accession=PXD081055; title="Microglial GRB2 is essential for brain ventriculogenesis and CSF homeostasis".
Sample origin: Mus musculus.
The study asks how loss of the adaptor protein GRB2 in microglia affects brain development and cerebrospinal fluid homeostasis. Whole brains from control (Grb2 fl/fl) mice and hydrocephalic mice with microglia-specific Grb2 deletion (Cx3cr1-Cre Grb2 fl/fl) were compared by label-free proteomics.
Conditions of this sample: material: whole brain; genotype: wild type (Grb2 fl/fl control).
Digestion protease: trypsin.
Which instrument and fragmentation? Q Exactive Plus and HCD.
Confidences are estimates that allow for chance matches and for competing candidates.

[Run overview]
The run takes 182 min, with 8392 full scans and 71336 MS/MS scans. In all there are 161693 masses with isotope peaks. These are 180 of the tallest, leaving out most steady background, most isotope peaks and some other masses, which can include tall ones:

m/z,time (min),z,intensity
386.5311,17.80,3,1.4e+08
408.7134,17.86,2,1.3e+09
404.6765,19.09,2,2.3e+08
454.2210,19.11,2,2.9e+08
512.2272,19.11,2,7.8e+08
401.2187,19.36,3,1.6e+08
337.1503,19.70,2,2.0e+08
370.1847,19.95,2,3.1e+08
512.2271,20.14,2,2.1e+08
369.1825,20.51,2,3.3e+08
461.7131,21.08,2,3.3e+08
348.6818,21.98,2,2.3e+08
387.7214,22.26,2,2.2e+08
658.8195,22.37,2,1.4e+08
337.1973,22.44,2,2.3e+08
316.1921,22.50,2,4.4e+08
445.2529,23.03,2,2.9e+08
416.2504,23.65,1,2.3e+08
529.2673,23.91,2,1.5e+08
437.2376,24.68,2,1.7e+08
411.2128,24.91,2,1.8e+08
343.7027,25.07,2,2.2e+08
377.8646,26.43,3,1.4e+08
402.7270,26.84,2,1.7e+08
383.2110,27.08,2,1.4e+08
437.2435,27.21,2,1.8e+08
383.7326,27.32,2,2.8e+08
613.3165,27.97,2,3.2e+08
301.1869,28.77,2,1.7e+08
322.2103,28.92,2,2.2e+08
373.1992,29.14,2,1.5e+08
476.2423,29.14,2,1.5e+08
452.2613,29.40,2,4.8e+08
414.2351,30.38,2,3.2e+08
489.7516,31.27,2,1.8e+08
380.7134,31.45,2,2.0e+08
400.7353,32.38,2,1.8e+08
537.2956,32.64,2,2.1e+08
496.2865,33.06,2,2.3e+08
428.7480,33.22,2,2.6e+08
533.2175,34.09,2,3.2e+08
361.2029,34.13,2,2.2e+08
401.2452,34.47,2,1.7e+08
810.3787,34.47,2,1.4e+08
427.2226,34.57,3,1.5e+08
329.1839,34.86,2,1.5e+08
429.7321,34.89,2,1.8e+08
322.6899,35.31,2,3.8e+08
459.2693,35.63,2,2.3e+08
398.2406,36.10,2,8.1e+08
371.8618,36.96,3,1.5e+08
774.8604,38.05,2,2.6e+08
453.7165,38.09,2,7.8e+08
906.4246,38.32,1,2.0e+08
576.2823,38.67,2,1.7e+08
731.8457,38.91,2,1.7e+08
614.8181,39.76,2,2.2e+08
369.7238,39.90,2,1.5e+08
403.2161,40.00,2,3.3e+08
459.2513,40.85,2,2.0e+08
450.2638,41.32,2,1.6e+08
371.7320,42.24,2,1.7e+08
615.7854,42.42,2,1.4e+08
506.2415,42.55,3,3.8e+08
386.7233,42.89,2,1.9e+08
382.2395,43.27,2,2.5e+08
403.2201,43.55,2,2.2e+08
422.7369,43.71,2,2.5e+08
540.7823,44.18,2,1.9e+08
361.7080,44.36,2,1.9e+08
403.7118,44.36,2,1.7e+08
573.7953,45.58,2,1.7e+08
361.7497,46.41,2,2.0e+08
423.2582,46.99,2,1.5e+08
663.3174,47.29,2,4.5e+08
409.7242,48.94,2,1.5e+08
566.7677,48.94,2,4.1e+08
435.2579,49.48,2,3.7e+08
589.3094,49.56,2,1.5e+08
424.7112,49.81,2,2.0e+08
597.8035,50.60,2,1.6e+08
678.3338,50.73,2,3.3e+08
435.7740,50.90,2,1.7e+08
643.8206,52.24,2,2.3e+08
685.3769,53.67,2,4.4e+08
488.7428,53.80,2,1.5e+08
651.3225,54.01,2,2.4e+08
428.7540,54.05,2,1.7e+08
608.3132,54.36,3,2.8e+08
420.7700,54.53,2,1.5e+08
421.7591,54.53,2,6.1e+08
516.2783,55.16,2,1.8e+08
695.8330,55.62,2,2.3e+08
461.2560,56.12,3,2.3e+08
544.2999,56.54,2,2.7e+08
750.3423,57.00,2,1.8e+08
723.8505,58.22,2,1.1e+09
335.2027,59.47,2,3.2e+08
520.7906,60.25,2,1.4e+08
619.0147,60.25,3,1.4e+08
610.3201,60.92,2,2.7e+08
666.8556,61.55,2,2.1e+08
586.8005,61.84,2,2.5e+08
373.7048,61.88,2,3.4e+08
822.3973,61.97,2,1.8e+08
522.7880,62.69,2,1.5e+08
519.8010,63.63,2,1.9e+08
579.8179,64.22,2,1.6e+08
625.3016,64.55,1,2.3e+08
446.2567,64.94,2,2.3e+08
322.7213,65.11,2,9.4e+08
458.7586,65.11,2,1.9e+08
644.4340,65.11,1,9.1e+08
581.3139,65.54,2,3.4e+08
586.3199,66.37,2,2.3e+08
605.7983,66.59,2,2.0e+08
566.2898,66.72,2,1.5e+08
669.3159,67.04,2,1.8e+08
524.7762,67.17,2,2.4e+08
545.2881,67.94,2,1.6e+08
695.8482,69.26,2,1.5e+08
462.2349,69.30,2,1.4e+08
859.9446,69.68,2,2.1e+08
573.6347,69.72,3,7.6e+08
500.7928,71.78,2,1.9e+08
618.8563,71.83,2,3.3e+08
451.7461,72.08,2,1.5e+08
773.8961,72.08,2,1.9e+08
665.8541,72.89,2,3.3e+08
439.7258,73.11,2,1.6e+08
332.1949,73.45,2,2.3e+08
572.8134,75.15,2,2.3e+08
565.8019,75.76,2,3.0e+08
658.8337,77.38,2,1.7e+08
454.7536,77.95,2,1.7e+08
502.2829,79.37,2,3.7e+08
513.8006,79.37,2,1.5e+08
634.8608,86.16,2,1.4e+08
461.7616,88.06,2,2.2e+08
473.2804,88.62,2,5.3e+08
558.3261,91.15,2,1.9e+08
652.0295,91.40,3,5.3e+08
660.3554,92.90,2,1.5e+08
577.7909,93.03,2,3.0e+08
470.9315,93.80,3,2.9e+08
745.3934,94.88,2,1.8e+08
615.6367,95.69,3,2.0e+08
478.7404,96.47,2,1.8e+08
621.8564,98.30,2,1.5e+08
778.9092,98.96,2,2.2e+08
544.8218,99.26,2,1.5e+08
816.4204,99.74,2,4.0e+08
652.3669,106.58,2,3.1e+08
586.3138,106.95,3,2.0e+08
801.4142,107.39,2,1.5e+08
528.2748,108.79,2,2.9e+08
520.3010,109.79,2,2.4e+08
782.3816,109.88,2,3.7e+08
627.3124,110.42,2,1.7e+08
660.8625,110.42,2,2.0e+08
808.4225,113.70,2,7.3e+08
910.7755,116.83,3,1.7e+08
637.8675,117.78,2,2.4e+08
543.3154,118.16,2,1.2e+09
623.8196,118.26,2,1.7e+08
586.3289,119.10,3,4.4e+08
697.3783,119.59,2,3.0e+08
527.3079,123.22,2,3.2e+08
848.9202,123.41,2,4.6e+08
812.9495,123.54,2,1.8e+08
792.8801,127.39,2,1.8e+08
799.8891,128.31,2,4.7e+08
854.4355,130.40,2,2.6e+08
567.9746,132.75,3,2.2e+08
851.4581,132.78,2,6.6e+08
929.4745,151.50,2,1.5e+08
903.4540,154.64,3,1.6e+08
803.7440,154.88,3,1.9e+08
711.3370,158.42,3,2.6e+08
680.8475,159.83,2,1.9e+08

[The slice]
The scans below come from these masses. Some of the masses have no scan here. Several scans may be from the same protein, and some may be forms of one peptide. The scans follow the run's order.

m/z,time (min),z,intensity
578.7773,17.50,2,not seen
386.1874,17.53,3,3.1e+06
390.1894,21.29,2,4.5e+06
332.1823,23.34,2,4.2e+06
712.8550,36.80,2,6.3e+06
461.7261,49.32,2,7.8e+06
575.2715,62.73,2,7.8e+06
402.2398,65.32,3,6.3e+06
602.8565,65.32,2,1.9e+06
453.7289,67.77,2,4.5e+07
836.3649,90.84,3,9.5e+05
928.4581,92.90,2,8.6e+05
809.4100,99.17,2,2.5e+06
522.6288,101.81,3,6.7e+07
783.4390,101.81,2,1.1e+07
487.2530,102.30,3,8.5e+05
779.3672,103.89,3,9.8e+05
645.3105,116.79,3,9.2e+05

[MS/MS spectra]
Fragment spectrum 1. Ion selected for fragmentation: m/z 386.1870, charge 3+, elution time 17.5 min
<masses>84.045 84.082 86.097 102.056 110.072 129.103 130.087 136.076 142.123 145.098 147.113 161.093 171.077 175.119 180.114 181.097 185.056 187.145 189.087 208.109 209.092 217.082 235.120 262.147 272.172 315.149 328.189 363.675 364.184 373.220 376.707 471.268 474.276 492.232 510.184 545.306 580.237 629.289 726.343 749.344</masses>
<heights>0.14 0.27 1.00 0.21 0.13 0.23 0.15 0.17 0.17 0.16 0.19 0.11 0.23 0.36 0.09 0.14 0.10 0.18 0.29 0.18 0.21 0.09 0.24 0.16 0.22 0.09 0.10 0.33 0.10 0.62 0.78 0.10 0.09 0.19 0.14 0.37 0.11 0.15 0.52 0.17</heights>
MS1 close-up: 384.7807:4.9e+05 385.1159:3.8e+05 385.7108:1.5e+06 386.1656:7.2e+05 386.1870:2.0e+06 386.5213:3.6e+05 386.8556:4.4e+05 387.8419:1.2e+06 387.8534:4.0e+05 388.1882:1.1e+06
Candidate sequences:
1) LTSEPHTEDK - good
Source protein: Ataxin-10 (Atxn10, P28658)
Interpreted peaks: 147.11: y_1 +K | 492.23: y_4 +TED | 629.29: y_5 +H | 315.15: y_5^2 | 726.34: y_6 +P | 363.68: y_6^2 | 129.10: y_1-H2O | 130.09: y_1-NH3 | 187.15: a_2 | 580.24: internal-PHTED | 84.05: immonium E-H2O | 84.08: immonium K-NH3 | 86.10: immonium L/I | 102.06: immonium E | 110.07: immonium H

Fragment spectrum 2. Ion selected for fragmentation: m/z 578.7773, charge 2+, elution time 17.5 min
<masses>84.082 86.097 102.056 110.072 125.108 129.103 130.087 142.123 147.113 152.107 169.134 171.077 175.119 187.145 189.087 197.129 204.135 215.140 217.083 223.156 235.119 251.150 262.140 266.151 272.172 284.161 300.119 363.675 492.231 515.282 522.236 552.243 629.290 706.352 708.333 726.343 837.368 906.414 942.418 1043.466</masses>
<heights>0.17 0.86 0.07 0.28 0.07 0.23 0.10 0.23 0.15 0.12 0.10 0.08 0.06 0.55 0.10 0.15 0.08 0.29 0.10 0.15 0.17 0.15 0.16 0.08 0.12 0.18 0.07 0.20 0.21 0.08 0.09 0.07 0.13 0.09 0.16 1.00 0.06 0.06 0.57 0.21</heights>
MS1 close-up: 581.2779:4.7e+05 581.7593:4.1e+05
The same neutral mass as scan 1, in a different charge state and at about the same time. The peaks in common include scan 1's y_1, y_4, y_5, y_6 and y_6^2.
Candidate sequences:
1) LTSEPHTEDK - firm
Source protein: Ataxin-10 (Atxn10, P28658)
Interpreted peaks: 147.11: y_1 +K | 262.14: y_2 +D | 492.23: y_4 +TE | 629.29: y_5 +H | 726.34: y_6 +P | 363.68: y_6^2 | 942.42: y_8 +SE | 1043.47: y_9 +T | 522.24: y_9^2 | 215.14: b_2 +LT | 129.10: y_1-H2O | 130.09: y_1-NH3 | 708.33: y_6-H2O | 837.37: y_7-H2O | 197.13: b_2-H2O | 284.16: b_3-H2O | 187.15: a_2 | 171.08: internal-TS-H2O | 189.09: internal-TS | 217.08: internal-SE | 235.12: internal-PH | 84.08: immonium K-NH3 | 86.10: immonium L/I | 102.06: immonium E | 110.07: immonium H

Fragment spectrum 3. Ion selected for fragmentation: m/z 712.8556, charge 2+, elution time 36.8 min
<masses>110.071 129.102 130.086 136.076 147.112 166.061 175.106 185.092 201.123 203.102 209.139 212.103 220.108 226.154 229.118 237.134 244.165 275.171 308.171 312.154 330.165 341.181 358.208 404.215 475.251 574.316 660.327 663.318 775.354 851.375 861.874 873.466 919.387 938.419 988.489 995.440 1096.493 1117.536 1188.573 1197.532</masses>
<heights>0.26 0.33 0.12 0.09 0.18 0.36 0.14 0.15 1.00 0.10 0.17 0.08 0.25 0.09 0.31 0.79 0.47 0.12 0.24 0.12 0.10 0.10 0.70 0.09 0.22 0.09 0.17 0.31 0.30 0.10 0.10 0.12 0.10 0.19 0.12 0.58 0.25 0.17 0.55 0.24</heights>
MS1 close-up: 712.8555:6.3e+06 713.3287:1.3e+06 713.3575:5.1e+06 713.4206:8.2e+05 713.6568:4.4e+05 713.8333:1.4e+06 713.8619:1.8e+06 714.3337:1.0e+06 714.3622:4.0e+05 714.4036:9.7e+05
Candidate sequences:
1) VHAEN[+0.9840]GELVAEGAK - firm
Source protein: Dihydropyrimidinase-related protein 5 (Dpysl5, Q9EQF6)
Interpreted peaks: 147.11: y_1 +K | 275.17: y_3 +GA | 404.22: y_4 +E | 475.25: y_5 +A | 574.32: y_6 +V | 873.47: y_9 +GEL | 988.49: y_10 +N[+0.9840] | 1117.54: y_11 +E | 1188.57: y_12 +A | 663.32: y_13^2 +H | 237.13: b_2 +VH | 308.17: b_3 +A | 129.10: y_1-H2O | 130.09: y_1-NH3 | 201.12: y_2-NH3 | 209.14: a_2 | 110.07: immonium H

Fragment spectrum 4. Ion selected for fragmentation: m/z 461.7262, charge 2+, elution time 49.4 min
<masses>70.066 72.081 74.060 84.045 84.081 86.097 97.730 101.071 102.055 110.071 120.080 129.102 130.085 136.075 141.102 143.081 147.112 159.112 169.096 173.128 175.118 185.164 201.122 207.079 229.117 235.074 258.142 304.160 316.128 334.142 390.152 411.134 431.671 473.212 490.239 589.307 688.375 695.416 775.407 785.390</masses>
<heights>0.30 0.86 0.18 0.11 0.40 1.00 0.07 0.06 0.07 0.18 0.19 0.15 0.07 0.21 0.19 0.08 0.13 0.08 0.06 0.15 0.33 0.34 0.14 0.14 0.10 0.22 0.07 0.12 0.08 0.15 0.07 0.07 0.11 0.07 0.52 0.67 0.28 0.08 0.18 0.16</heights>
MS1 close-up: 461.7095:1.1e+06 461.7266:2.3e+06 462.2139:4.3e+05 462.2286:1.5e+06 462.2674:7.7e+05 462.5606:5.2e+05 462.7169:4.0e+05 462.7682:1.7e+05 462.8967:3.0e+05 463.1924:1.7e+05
Candidate sequences:
1) M[+15.9949]SVVWER - firm
Source protein: Dihydropyrimidinase-related protein 5 (Dpysl5, Q9EQF6)
Interpreted peaks: 175.12: y_1 +R | 304.16: y_2 +E | 490.24: y_3 +W | 589.31: y_4 +V | 688.38: y_5 +V | 775.41: y_6 +S | 235.07: b_2 +M[+15.9949]S | 334.14: b_3 +V | 473.21: y_3-NH3 | 316.13: b_3-H2O | 207.08: a_2 | 72.08: immonium V | 84.05: immonium E-H2O | 102.06: immonium E

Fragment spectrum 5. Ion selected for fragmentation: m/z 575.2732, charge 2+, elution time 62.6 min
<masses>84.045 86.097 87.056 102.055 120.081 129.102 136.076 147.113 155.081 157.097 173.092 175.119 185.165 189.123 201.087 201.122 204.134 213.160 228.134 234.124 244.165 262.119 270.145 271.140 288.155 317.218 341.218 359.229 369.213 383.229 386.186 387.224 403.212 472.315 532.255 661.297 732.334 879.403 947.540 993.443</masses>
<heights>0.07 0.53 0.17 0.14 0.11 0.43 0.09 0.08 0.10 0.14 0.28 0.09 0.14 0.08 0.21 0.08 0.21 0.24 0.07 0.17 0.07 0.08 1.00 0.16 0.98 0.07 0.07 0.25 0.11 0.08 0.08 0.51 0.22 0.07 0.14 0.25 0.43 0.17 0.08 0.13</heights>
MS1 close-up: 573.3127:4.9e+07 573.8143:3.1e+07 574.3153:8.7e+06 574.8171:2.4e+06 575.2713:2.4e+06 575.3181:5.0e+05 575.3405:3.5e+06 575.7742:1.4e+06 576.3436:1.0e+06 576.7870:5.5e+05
Candidate sequences:
1) GVNFAEEPMR - firm
Source protein: cAMP-dependent protein kinase type II-beta regulatory subunit (Prkar2b, P31324)
Interpreted peaks: 175.12: y_1 +R | 403.21: y_3 +PM | 532.26: y_4 +E | 661.30: y_5 +E | 732.33: y_6 +A | 879.40: y_7 +F | 993.44: y_8 +N | 157.10: b_2 +GV | 271.14: b_3 +N | 386.19: y_3-NH3 | 129.10: a_2 | 84.05: immonium E-H2O | 87.06: immonium N | 102.06: immonium E | 120.08: immonium F

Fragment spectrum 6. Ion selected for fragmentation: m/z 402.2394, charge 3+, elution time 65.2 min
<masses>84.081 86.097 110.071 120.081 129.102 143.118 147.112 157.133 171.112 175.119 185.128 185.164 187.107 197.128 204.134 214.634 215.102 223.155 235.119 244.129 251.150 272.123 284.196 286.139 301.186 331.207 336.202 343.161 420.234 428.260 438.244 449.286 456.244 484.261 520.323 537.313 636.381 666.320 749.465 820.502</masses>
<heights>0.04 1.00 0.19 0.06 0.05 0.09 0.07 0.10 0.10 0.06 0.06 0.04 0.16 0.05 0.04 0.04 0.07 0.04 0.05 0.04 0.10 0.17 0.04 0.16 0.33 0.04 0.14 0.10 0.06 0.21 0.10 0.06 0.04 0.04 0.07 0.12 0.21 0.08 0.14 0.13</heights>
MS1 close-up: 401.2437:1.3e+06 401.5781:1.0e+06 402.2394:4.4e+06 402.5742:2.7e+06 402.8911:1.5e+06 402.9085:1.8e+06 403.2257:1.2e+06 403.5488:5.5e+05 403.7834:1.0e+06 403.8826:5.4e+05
Candidate sequences:
1) LGDVAIVVHPGK - firm
Source protein: Dihydropyrimidinase-related protein 5 (Dpysl5, Q9EQF6)
Interpreted peaks: 147.11: y_1 +K | 204.13: y_2 +G | 301.19: y_3 +P | 438.24: y_4 +H | 537.31: y_5 +V | 636.38: y_6 +V | 749.47: y_7 +I | 820.50: y_8 +A | 171.11: b_2 +LG | 286.14: b_3 +D | 456.24: b_5 +VA | 129.10: y_1-H2O | 187.11: y_2-NH3 | 420.23: y_4-H2O | 143.12: a_2 | 157.13: internal-AI-CO | 185.13: internal-AI | 215.10: internal-DV | 235.12: internal-HP | 272.12: internal-GDV | 284.20: internal-VAI | 336.20: internal-VVH | 343.16: internal-GDVA | 449.29: internal-IVVH | 84.08: immonium K-NH3 | 86.10: immonium L/I | 110.07: immonium H

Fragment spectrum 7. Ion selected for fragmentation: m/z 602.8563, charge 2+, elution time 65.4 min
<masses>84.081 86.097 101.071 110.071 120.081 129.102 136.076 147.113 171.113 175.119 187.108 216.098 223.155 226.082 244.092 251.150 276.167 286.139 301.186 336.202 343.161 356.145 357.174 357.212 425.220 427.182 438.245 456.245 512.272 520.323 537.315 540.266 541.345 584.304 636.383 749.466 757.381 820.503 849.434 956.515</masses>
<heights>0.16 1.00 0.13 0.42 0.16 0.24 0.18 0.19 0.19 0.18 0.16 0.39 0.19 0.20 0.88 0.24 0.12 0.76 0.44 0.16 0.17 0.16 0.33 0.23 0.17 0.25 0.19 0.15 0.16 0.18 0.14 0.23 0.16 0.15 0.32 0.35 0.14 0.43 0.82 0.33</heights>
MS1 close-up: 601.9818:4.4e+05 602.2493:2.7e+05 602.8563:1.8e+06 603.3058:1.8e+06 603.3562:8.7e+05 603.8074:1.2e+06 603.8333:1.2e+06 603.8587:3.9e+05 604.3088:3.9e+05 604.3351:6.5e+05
Same neutral mass as scan 6, at another charge and at about the same time. The peaks in common include scan 6's b_5, y_1, y_3, y_4, y_5, y_6, y_7 and y_8.
Candidate sequences:
1) LGDVAIVVHPGK - firm
Source protein: Dihydropyrimidinase-related protein 5 (Dpysl5, Q9EQF6)
Interpreted peaks: 147.11: y_1 +K | 301.19: y_3 +PG | 438.25: y_4 +H | 537.32: y_5 +V | 636.38: y_6 +V | 749.47: y_7 +I | 820.50: y_8 +A | 171.11: b_2 +LG | 286.14: b_3 +D | 456.25: b_5 +VA | 129.10: y_1-H2O | 187.11: y_2-NH3 | 336.20: internal-VVH | 343.16: internal-GDVA | 84.08: immonium K-NH3 | 86.10: immonium L/I | 110.07: immonium H

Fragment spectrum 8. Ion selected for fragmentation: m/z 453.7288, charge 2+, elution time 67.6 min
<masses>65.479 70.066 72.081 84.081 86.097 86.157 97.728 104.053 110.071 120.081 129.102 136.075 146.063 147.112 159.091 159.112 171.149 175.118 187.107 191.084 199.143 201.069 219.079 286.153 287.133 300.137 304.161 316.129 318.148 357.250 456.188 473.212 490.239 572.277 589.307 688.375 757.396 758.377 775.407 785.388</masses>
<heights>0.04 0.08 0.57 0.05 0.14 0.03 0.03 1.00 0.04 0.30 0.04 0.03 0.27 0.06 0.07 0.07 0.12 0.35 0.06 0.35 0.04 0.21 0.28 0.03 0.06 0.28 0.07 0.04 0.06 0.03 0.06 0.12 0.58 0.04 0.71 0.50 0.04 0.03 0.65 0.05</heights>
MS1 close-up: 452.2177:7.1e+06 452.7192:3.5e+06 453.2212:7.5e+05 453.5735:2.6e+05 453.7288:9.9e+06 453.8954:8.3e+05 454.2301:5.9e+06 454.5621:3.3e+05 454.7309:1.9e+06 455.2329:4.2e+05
Relative to scan 4, the neutral mass is about 15.99 Da lighter. Recurring here: that scan's y_1, y_2, y_3, y_4, y_5 and y_6. Moved by the same mass: scan 4's b_2 to 219.08, b_3 to 318.15.
Candidate sequences:
1) MSVVWER - firm
Source protein: Dihydropyrimidinase-related protein 5 (Dpysl5, Q9EQF6)
Interpreted peaks: 175.12: y_1 +R | 304.16: y_2 +E | 490.24: y_3 +W | 589.31: y_4 +V | 688.38: y_5 +V | 775.41: y_6 +S | 219.08: b_2 +MS | 318.15: b_3 +V | 286.15: y_2-H2O | 287.13: y_2-NH3 | 473.21: y_3-NH3 | 572.28: y_4-NH3 | 757.40: y_6-H2O | 758.38: y_6-NH3 | 201.07: b_2-H2O | 300.14: b_3-H2O | 191.08: a_2 | 159.11: internal-SV-CO | 171.15: internal-VV-CO | 187.11: internal-SV | 199.14: internal-VV | 316.13: internal-WE | 72.08: immonium V | 104.05: immonium M | 159.09: immonium W

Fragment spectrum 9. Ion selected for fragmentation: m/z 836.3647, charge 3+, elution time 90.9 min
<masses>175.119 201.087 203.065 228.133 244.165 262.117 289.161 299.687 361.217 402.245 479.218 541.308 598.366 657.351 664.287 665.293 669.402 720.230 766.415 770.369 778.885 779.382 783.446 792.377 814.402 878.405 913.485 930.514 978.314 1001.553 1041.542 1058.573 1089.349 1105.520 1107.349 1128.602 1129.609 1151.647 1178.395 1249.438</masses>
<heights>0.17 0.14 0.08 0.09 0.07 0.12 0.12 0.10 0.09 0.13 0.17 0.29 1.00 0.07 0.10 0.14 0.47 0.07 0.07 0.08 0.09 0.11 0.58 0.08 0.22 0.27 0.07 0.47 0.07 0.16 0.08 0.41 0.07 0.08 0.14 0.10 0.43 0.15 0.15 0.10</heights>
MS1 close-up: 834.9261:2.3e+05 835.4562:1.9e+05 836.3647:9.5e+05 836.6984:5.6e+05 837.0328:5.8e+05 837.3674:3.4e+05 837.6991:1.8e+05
Candidate sequences:
1) SDSEN[+0.9840]GEEEEAAEAGAFNAPVINR - good
Source protein: cAMP-dependent protein kinase type II-beta regulatory subunit (Prkar2b, P31324)
Interpreted peaks: 175.12: y_1 +R | 289.16: y_2 +N | 402.25: y_3 +I | 598.37: y_5 +PV | 299.69: y_5^2 | 669.40: y_6 +A | 783.45: y_7 +N | 930.51: y_8 +F | 1001.55: y_9 +A | 1058.57: y_10 +G | 1129.61: y_11 +A | 203.07: b_2 +SD | 720.23: b_7 | 978.31: b_9 +EE | 1107.35: b_10 +E | 1178.40: b_11 +A | 1249.44: b_12 +A | 766.42: y_7-NH3 | 913.49: y_8-NH3 | 1041.54: y_10-NH3 | 1089.35: b_10-H2O | 201.09: internal-EA | 228.13: internal-IN | 262.12: internal-FN

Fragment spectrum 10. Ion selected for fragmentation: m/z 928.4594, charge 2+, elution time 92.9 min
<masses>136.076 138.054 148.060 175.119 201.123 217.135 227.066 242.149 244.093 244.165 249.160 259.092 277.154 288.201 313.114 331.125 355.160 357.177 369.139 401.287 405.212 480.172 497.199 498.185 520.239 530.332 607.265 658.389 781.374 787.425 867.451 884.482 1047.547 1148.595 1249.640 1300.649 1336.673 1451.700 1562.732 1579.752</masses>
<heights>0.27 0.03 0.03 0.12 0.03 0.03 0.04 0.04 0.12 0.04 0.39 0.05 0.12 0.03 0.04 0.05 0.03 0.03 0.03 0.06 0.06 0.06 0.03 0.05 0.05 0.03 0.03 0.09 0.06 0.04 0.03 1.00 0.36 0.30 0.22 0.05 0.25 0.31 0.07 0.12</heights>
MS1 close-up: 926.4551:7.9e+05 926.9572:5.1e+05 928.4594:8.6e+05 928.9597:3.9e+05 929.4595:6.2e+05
Candidate sequences:
1) YIQDSTTYPEQELLR - firm
Source protein: Small G protein signaling modulator 1 (Sgsm1, Q8BPQ7)
Interpreted peaks: 175.12: y_1 +R | 288.20: y_2 +L | 401.29: y_3 +L | 530.33: y_4 +E | 658.39: y_5 +Q | 787.43: y_6 +E | 884.48: y_7 +P | 1047.55: y_8 +Y | 1148.60: y_9 +T | 1249.64: y_10 +T | 1336.67: y_11 +S | 1451.70: y_12 +D | 1579.75: y_13 +Q | 277.15: b_2 +YI | 405.21: b_3 +Q | 520.24: b_4 +D | 607.27: b_5 +S | 867.45: y_7-NH3 | 1562.73: y_13-NH3 | 781.37: y_13-H2O^2 | 249.16: a_2 | 242.15: internal-IQ | 244.09: internal-QD | 313.11: internal-QDS-H2O | 331.13: internal-QDS | 355.16: internal-PEQ | 357.18: internal-IQD | 136.08: immonium Y

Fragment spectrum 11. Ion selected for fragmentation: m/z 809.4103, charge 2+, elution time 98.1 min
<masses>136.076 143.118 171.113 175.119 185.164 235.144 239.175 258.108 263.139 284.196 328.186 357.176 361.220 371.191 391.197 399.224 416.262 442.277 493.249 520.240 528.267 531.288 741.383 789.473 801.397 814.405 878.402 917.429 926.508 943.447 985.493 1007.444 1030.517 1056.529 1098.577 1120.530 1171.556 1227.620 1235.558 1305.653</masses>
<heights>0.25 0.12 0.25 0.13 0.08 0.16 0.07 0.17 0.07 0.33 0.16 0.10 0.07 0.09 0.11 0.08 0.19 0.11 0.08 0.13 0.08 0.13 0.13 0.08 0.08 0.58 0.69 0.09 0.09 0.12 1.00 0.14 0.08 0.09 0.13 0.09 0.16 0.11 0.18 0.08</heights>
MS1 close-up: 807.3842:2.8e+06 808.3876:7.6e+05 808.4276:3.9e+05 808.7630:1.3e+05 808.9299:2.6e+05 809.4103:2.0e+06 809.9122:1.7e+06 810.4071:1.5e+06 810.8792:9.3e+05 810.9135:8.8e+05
Candidate sequences:
1) YVQELPLEDDGALR - firm
Source protein: von Willebrand factor A domain-containing protein 5A (AW551984, Q8BGF0)
Interpreted peaks: 175.12: y_1 +R | 416.26: y_4 +GAL | 531.29: y_5 +D | 985.49: y_9 | 493.25: y_9^2 | 1098.58: y_10 +L | 1227.62: y_11 +E | 263.14: b_2 +YV | 391.20: b_3 +Q | 520.24: b_4 +E | 235.14: a_2 | 357.18: internal-VQE | 371.19: internal-QEL | 136.08: immonium Y
Probably co-isolated: AVLVDLEPGTM[+15.9949]DSVR (2+, m/z 809.41): 171.11: b_2 | 284.20: b_3 | 361.22: y_3 | 878.40: y_8 | 1007.44: y_9 | 1120.53: y_10 | 1235.56: y_11

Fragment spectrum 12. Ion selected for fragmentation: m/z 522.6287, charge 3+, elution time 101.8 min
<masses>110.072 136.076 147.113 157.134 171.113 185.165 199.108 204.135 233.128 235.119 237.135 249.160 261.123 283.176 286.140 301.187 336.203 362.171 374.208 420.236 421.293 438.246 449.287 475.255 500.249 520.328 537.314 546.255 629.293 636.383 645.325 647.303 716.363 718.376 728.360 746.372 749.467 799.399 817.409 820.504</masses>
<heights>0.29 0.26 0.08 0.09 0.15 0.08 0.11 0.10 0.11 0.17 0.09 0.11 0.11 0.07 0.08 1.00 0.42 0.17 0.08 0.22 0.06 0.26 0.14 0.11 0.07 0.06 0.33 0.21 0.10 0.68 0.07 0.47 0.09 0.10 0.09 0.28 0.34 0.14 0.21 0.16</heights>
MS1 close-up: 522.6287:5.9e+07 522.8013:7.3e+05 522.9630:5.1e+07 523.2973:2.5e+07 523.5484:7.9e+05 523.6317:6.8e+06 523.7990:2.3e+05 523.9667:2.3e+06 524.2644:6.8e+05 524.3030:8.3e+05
Compared with scan 7, the neutral mass is about 361.17 Da heavier. Recurring here: scan 7's y_1, y_3, y_4, y_5, y_6, y_7 and y_8. Moved by the same mass: that scan's b_3 to 647.30 (b_6 here), b_5 to 817.41 (b_8 here).
Candidate sequences:
1) TPYLGDVAIVVHPGK - firm
Source protein: Dihydropyrimidinase-related protein 5 (Dpysl5, Q9EQF6)
Interpreted peaks: 147.11: y_1 +K | 204.14: y_2 +G | 301.19: y_3 +P | 438.25: y_4 +H | 537.31: y_5 +V | 636.38: y_6 +V | 749.47: y_7 +I | 820.50: y_8 +A | 199.11: b_2 +TP | 362.17: b_3 +Y | 475.26: b_4 +L | 647.30: b_6 +GD | 746.37: b_7 +V | 817.41: b_8 +A | 283.18: y_3-H2O | 420.24: y_4-H2O | 629.29: b_6-H2O | 728.36: b_7-H2O | 799.40: b_8-H2O | 171.11: a_2 | 718.38: a_7 | 233.13: internal-PY-CO | 235.12: internal-HP | 237.14: internal-VH | 261.12: internal-PY | 286.14: internal-LGD | 336.20: internal-VVH | 374.21: internal-PYL | 449.29: internal-IVVH | 546.26: internal-PYLGD | 645.33: internal-PYLGDV | 110.07: immonium H | 136.08: immonium Y

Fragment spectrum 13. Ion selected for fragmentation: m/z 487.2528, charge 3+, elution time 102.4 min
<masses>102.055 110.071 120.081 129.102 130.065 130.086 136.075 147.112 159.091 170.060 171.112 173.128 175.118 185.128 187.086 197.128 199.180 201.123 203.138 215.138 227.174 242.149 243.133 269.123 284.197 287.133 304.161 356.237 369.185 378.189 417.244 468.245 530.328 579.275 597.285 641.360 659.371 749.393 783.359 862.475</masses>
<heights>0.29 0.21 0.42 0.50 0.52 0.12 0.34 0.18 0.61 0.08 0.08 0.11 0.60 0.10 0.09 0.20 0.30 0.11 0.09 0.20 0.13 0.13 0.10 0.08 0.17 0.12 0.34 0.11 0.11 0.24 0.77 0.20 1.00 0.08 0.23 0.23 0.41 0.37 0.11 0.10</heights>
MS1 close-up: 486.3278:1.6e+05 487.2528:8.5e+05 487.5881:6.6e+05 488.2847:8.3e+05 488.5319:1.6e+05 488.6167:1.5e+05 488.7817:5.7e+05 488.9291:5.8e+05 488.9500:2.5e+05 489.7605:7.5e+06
Candidate sequences:
1) ELKDEWELLER - firm
Source protein: von Willebrand factor A domain-containing protein 5A (AW551984, Q8BGF0)
Interpreted peaks: 175.12: y_1 +R | 304.16: y_2 +E | 417.24: y_3 +L | 530.33: y_4 +L | 659.37: y_5 +E | 243.13: b_2 +EL | 287.13: y_2-NH3 | 641.36: y_5-H2O | 468.25: b_4-H2O | 597.29: b_5-H2O | 783.36: b_6-H2O | 102.06: a_1 | 215.14: a_2 | 199.18: internal-LL-CO | 227.17: internal-LL | 159.09: immonium W

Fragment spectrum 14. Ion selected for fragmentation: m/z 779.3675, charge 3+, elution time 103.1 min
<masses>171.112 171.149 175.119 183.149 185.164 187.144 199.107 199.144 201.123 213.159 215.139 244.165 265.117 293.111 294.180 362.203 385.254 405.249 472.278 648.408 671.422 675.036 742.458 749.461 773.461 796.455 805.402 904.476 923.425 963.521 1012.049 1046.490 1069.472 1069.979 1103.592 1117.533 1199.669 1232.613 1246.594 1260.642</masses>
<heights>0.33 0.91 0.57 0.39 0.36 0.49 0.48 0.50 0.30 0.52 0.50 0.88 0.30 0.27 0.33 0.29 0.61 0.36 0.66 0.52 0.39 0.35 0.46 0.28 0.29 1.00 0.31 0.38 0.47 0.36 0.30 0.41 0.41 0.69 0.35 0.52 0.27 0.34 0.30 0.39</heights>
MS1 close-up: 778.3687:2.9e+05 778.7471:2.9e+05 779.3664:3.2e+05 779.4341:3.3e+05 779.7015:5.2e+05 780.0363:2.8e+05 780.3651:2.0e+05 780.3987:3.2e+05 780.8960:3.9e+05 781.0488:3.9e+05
Candidate sequences:
1) VVYENGVFM[+15.9949]CAEGTGKFCPLR - fair
Source protein: Dihydropyrimidinase-related protein 5 (Dpysl5, Q9EQF6), if the peptide is right
Interpreted peaks: 175.12: y_1 +R | 385.25: y_3 +PL | 923.43: y_17^2 | 1069.47: y_19^2 +YE | 199.14: b_2 +VV | 362.20: b_3 +Y | 904.48: y_8-NH3 | 171.15: a_2 | 1069.98: y_19^2 13C

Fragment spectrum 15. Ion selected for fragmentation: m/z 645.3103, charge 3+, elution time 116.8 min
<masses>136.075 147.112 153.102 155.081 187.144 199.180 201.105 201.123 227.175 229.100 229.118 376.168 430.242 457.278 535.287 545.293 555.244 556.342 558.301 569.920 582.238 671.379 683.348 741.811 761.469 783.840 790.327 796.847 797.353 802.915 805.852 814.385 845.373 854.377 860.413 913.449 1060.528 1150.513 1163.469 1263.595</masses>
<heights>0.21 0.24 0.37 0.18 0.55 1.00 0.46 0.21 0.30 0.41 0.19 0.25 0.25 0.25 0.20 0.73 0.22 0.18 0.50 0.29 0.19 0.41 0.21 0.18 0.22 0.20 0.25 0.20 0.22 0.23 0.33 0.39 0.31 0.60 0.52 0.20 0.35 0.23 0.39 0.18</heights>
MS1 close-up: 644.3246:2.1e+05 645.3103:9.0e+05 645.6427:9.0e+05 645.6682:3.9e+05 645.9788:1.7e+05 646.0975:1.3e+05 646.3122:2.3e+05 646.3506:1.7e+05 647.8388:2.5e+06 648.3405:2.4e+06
Candidate sequences:
1) IIPGADADVVVWDPEATK with a calcium ion in place of two protons (+37.947 Da) (unlocalised) - tentative
Source protein: Dihydropyrimidinase-related protein 5 (Dpysl5, Q9EQF6), if the peptide is right
Interpreted peaks: 147.11: y_1 +K | 545.29: y_5 | 805.85: y_15^2 | 854.38: y_16^2 +P | 569.92: y_16^3 | 227.18: b_2 +II | 796.85: y_15-H2O^2 | 845.37: y_16-H2O^2 | 199.18: a_2 | 797.35: y_15-H2O^2 13C

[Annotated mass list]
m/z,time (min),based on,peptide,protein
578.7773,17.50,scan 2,LTSEPHTEDK,Atxn10
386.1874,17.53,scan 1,LTSEPHTEDK,Atxn10
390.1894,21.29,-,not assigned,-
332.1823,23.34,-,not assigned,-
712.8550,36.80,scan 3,VHAEN[+0.9840]GELVAEGAK,Dpysl5
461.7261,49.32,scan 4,M[+15.9949]SVVWER,Dpysl5
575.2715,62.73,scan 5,GVNFAEEPMR,Prkar2b
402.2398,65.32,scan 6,LGDVAIVVHPGK,Dpysl5
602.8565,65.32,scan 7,LGDVAIVVHPGK,Dpysl5
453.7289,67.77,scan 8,MSVVWER,Dpysl5
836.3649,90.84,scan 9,SDSEN[+0.9840]GEEEEAAEAGAFNAPVINR,Prkar2b
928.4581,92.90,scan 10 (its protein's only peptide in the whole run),YIQDSTTYPEQELLR,Sgsm1 (rests on one peptide)
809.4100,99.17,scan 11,YVQELPLEDDGALR,von Willebrand factor A domain-containing protein 5A (Q8BGF0)
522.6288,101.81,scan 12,TPYLGDVAIVVHPGK,Dpysl5
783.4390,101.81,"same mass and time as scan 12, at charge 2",TPYLGDVAIVVHPGK,Dpysl5
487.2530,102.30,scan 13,ELKDEWELLER,von Willebrand factor A domain-containing protein 5A (Q8BGF0)
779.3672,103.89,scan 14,VVYENGVFM[+15.9949]CAEGTGKFCPLR (uncertain),"Dpysl5, if the peptide is right"
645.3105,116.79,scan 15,IIPGADADVVVWDPEATK with a calcium ion in place of two protons (+37.947 Da); the site is not settled (only a guess),"Dpysl5, if the peptide is right"

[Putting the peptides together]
- Scans 3, 4, 6, 7, 8 and 12: 4 peptides of Dihydropyrimidinase-related protein 5 (Dpysl5, Q9EQF6). These scans cover residues 190-203, 355-361 and 490-504 of its 564 residues. Scans 14 and 15 may belong here too.
- Scans 5 and 9: 2 peptides of cAMP-dependent protein kinase type II-beta regulatory subunit (Prkar2b, P31324). These scans cover residues 73-106 of its 416 residues.
- Scans 11 and 13: 2 peptides of von Willebrand factor A domain-containing protein 5A (AW551984, Q8BGF0). These scans cover residues 129-142 and 758-768 of its 804 residues.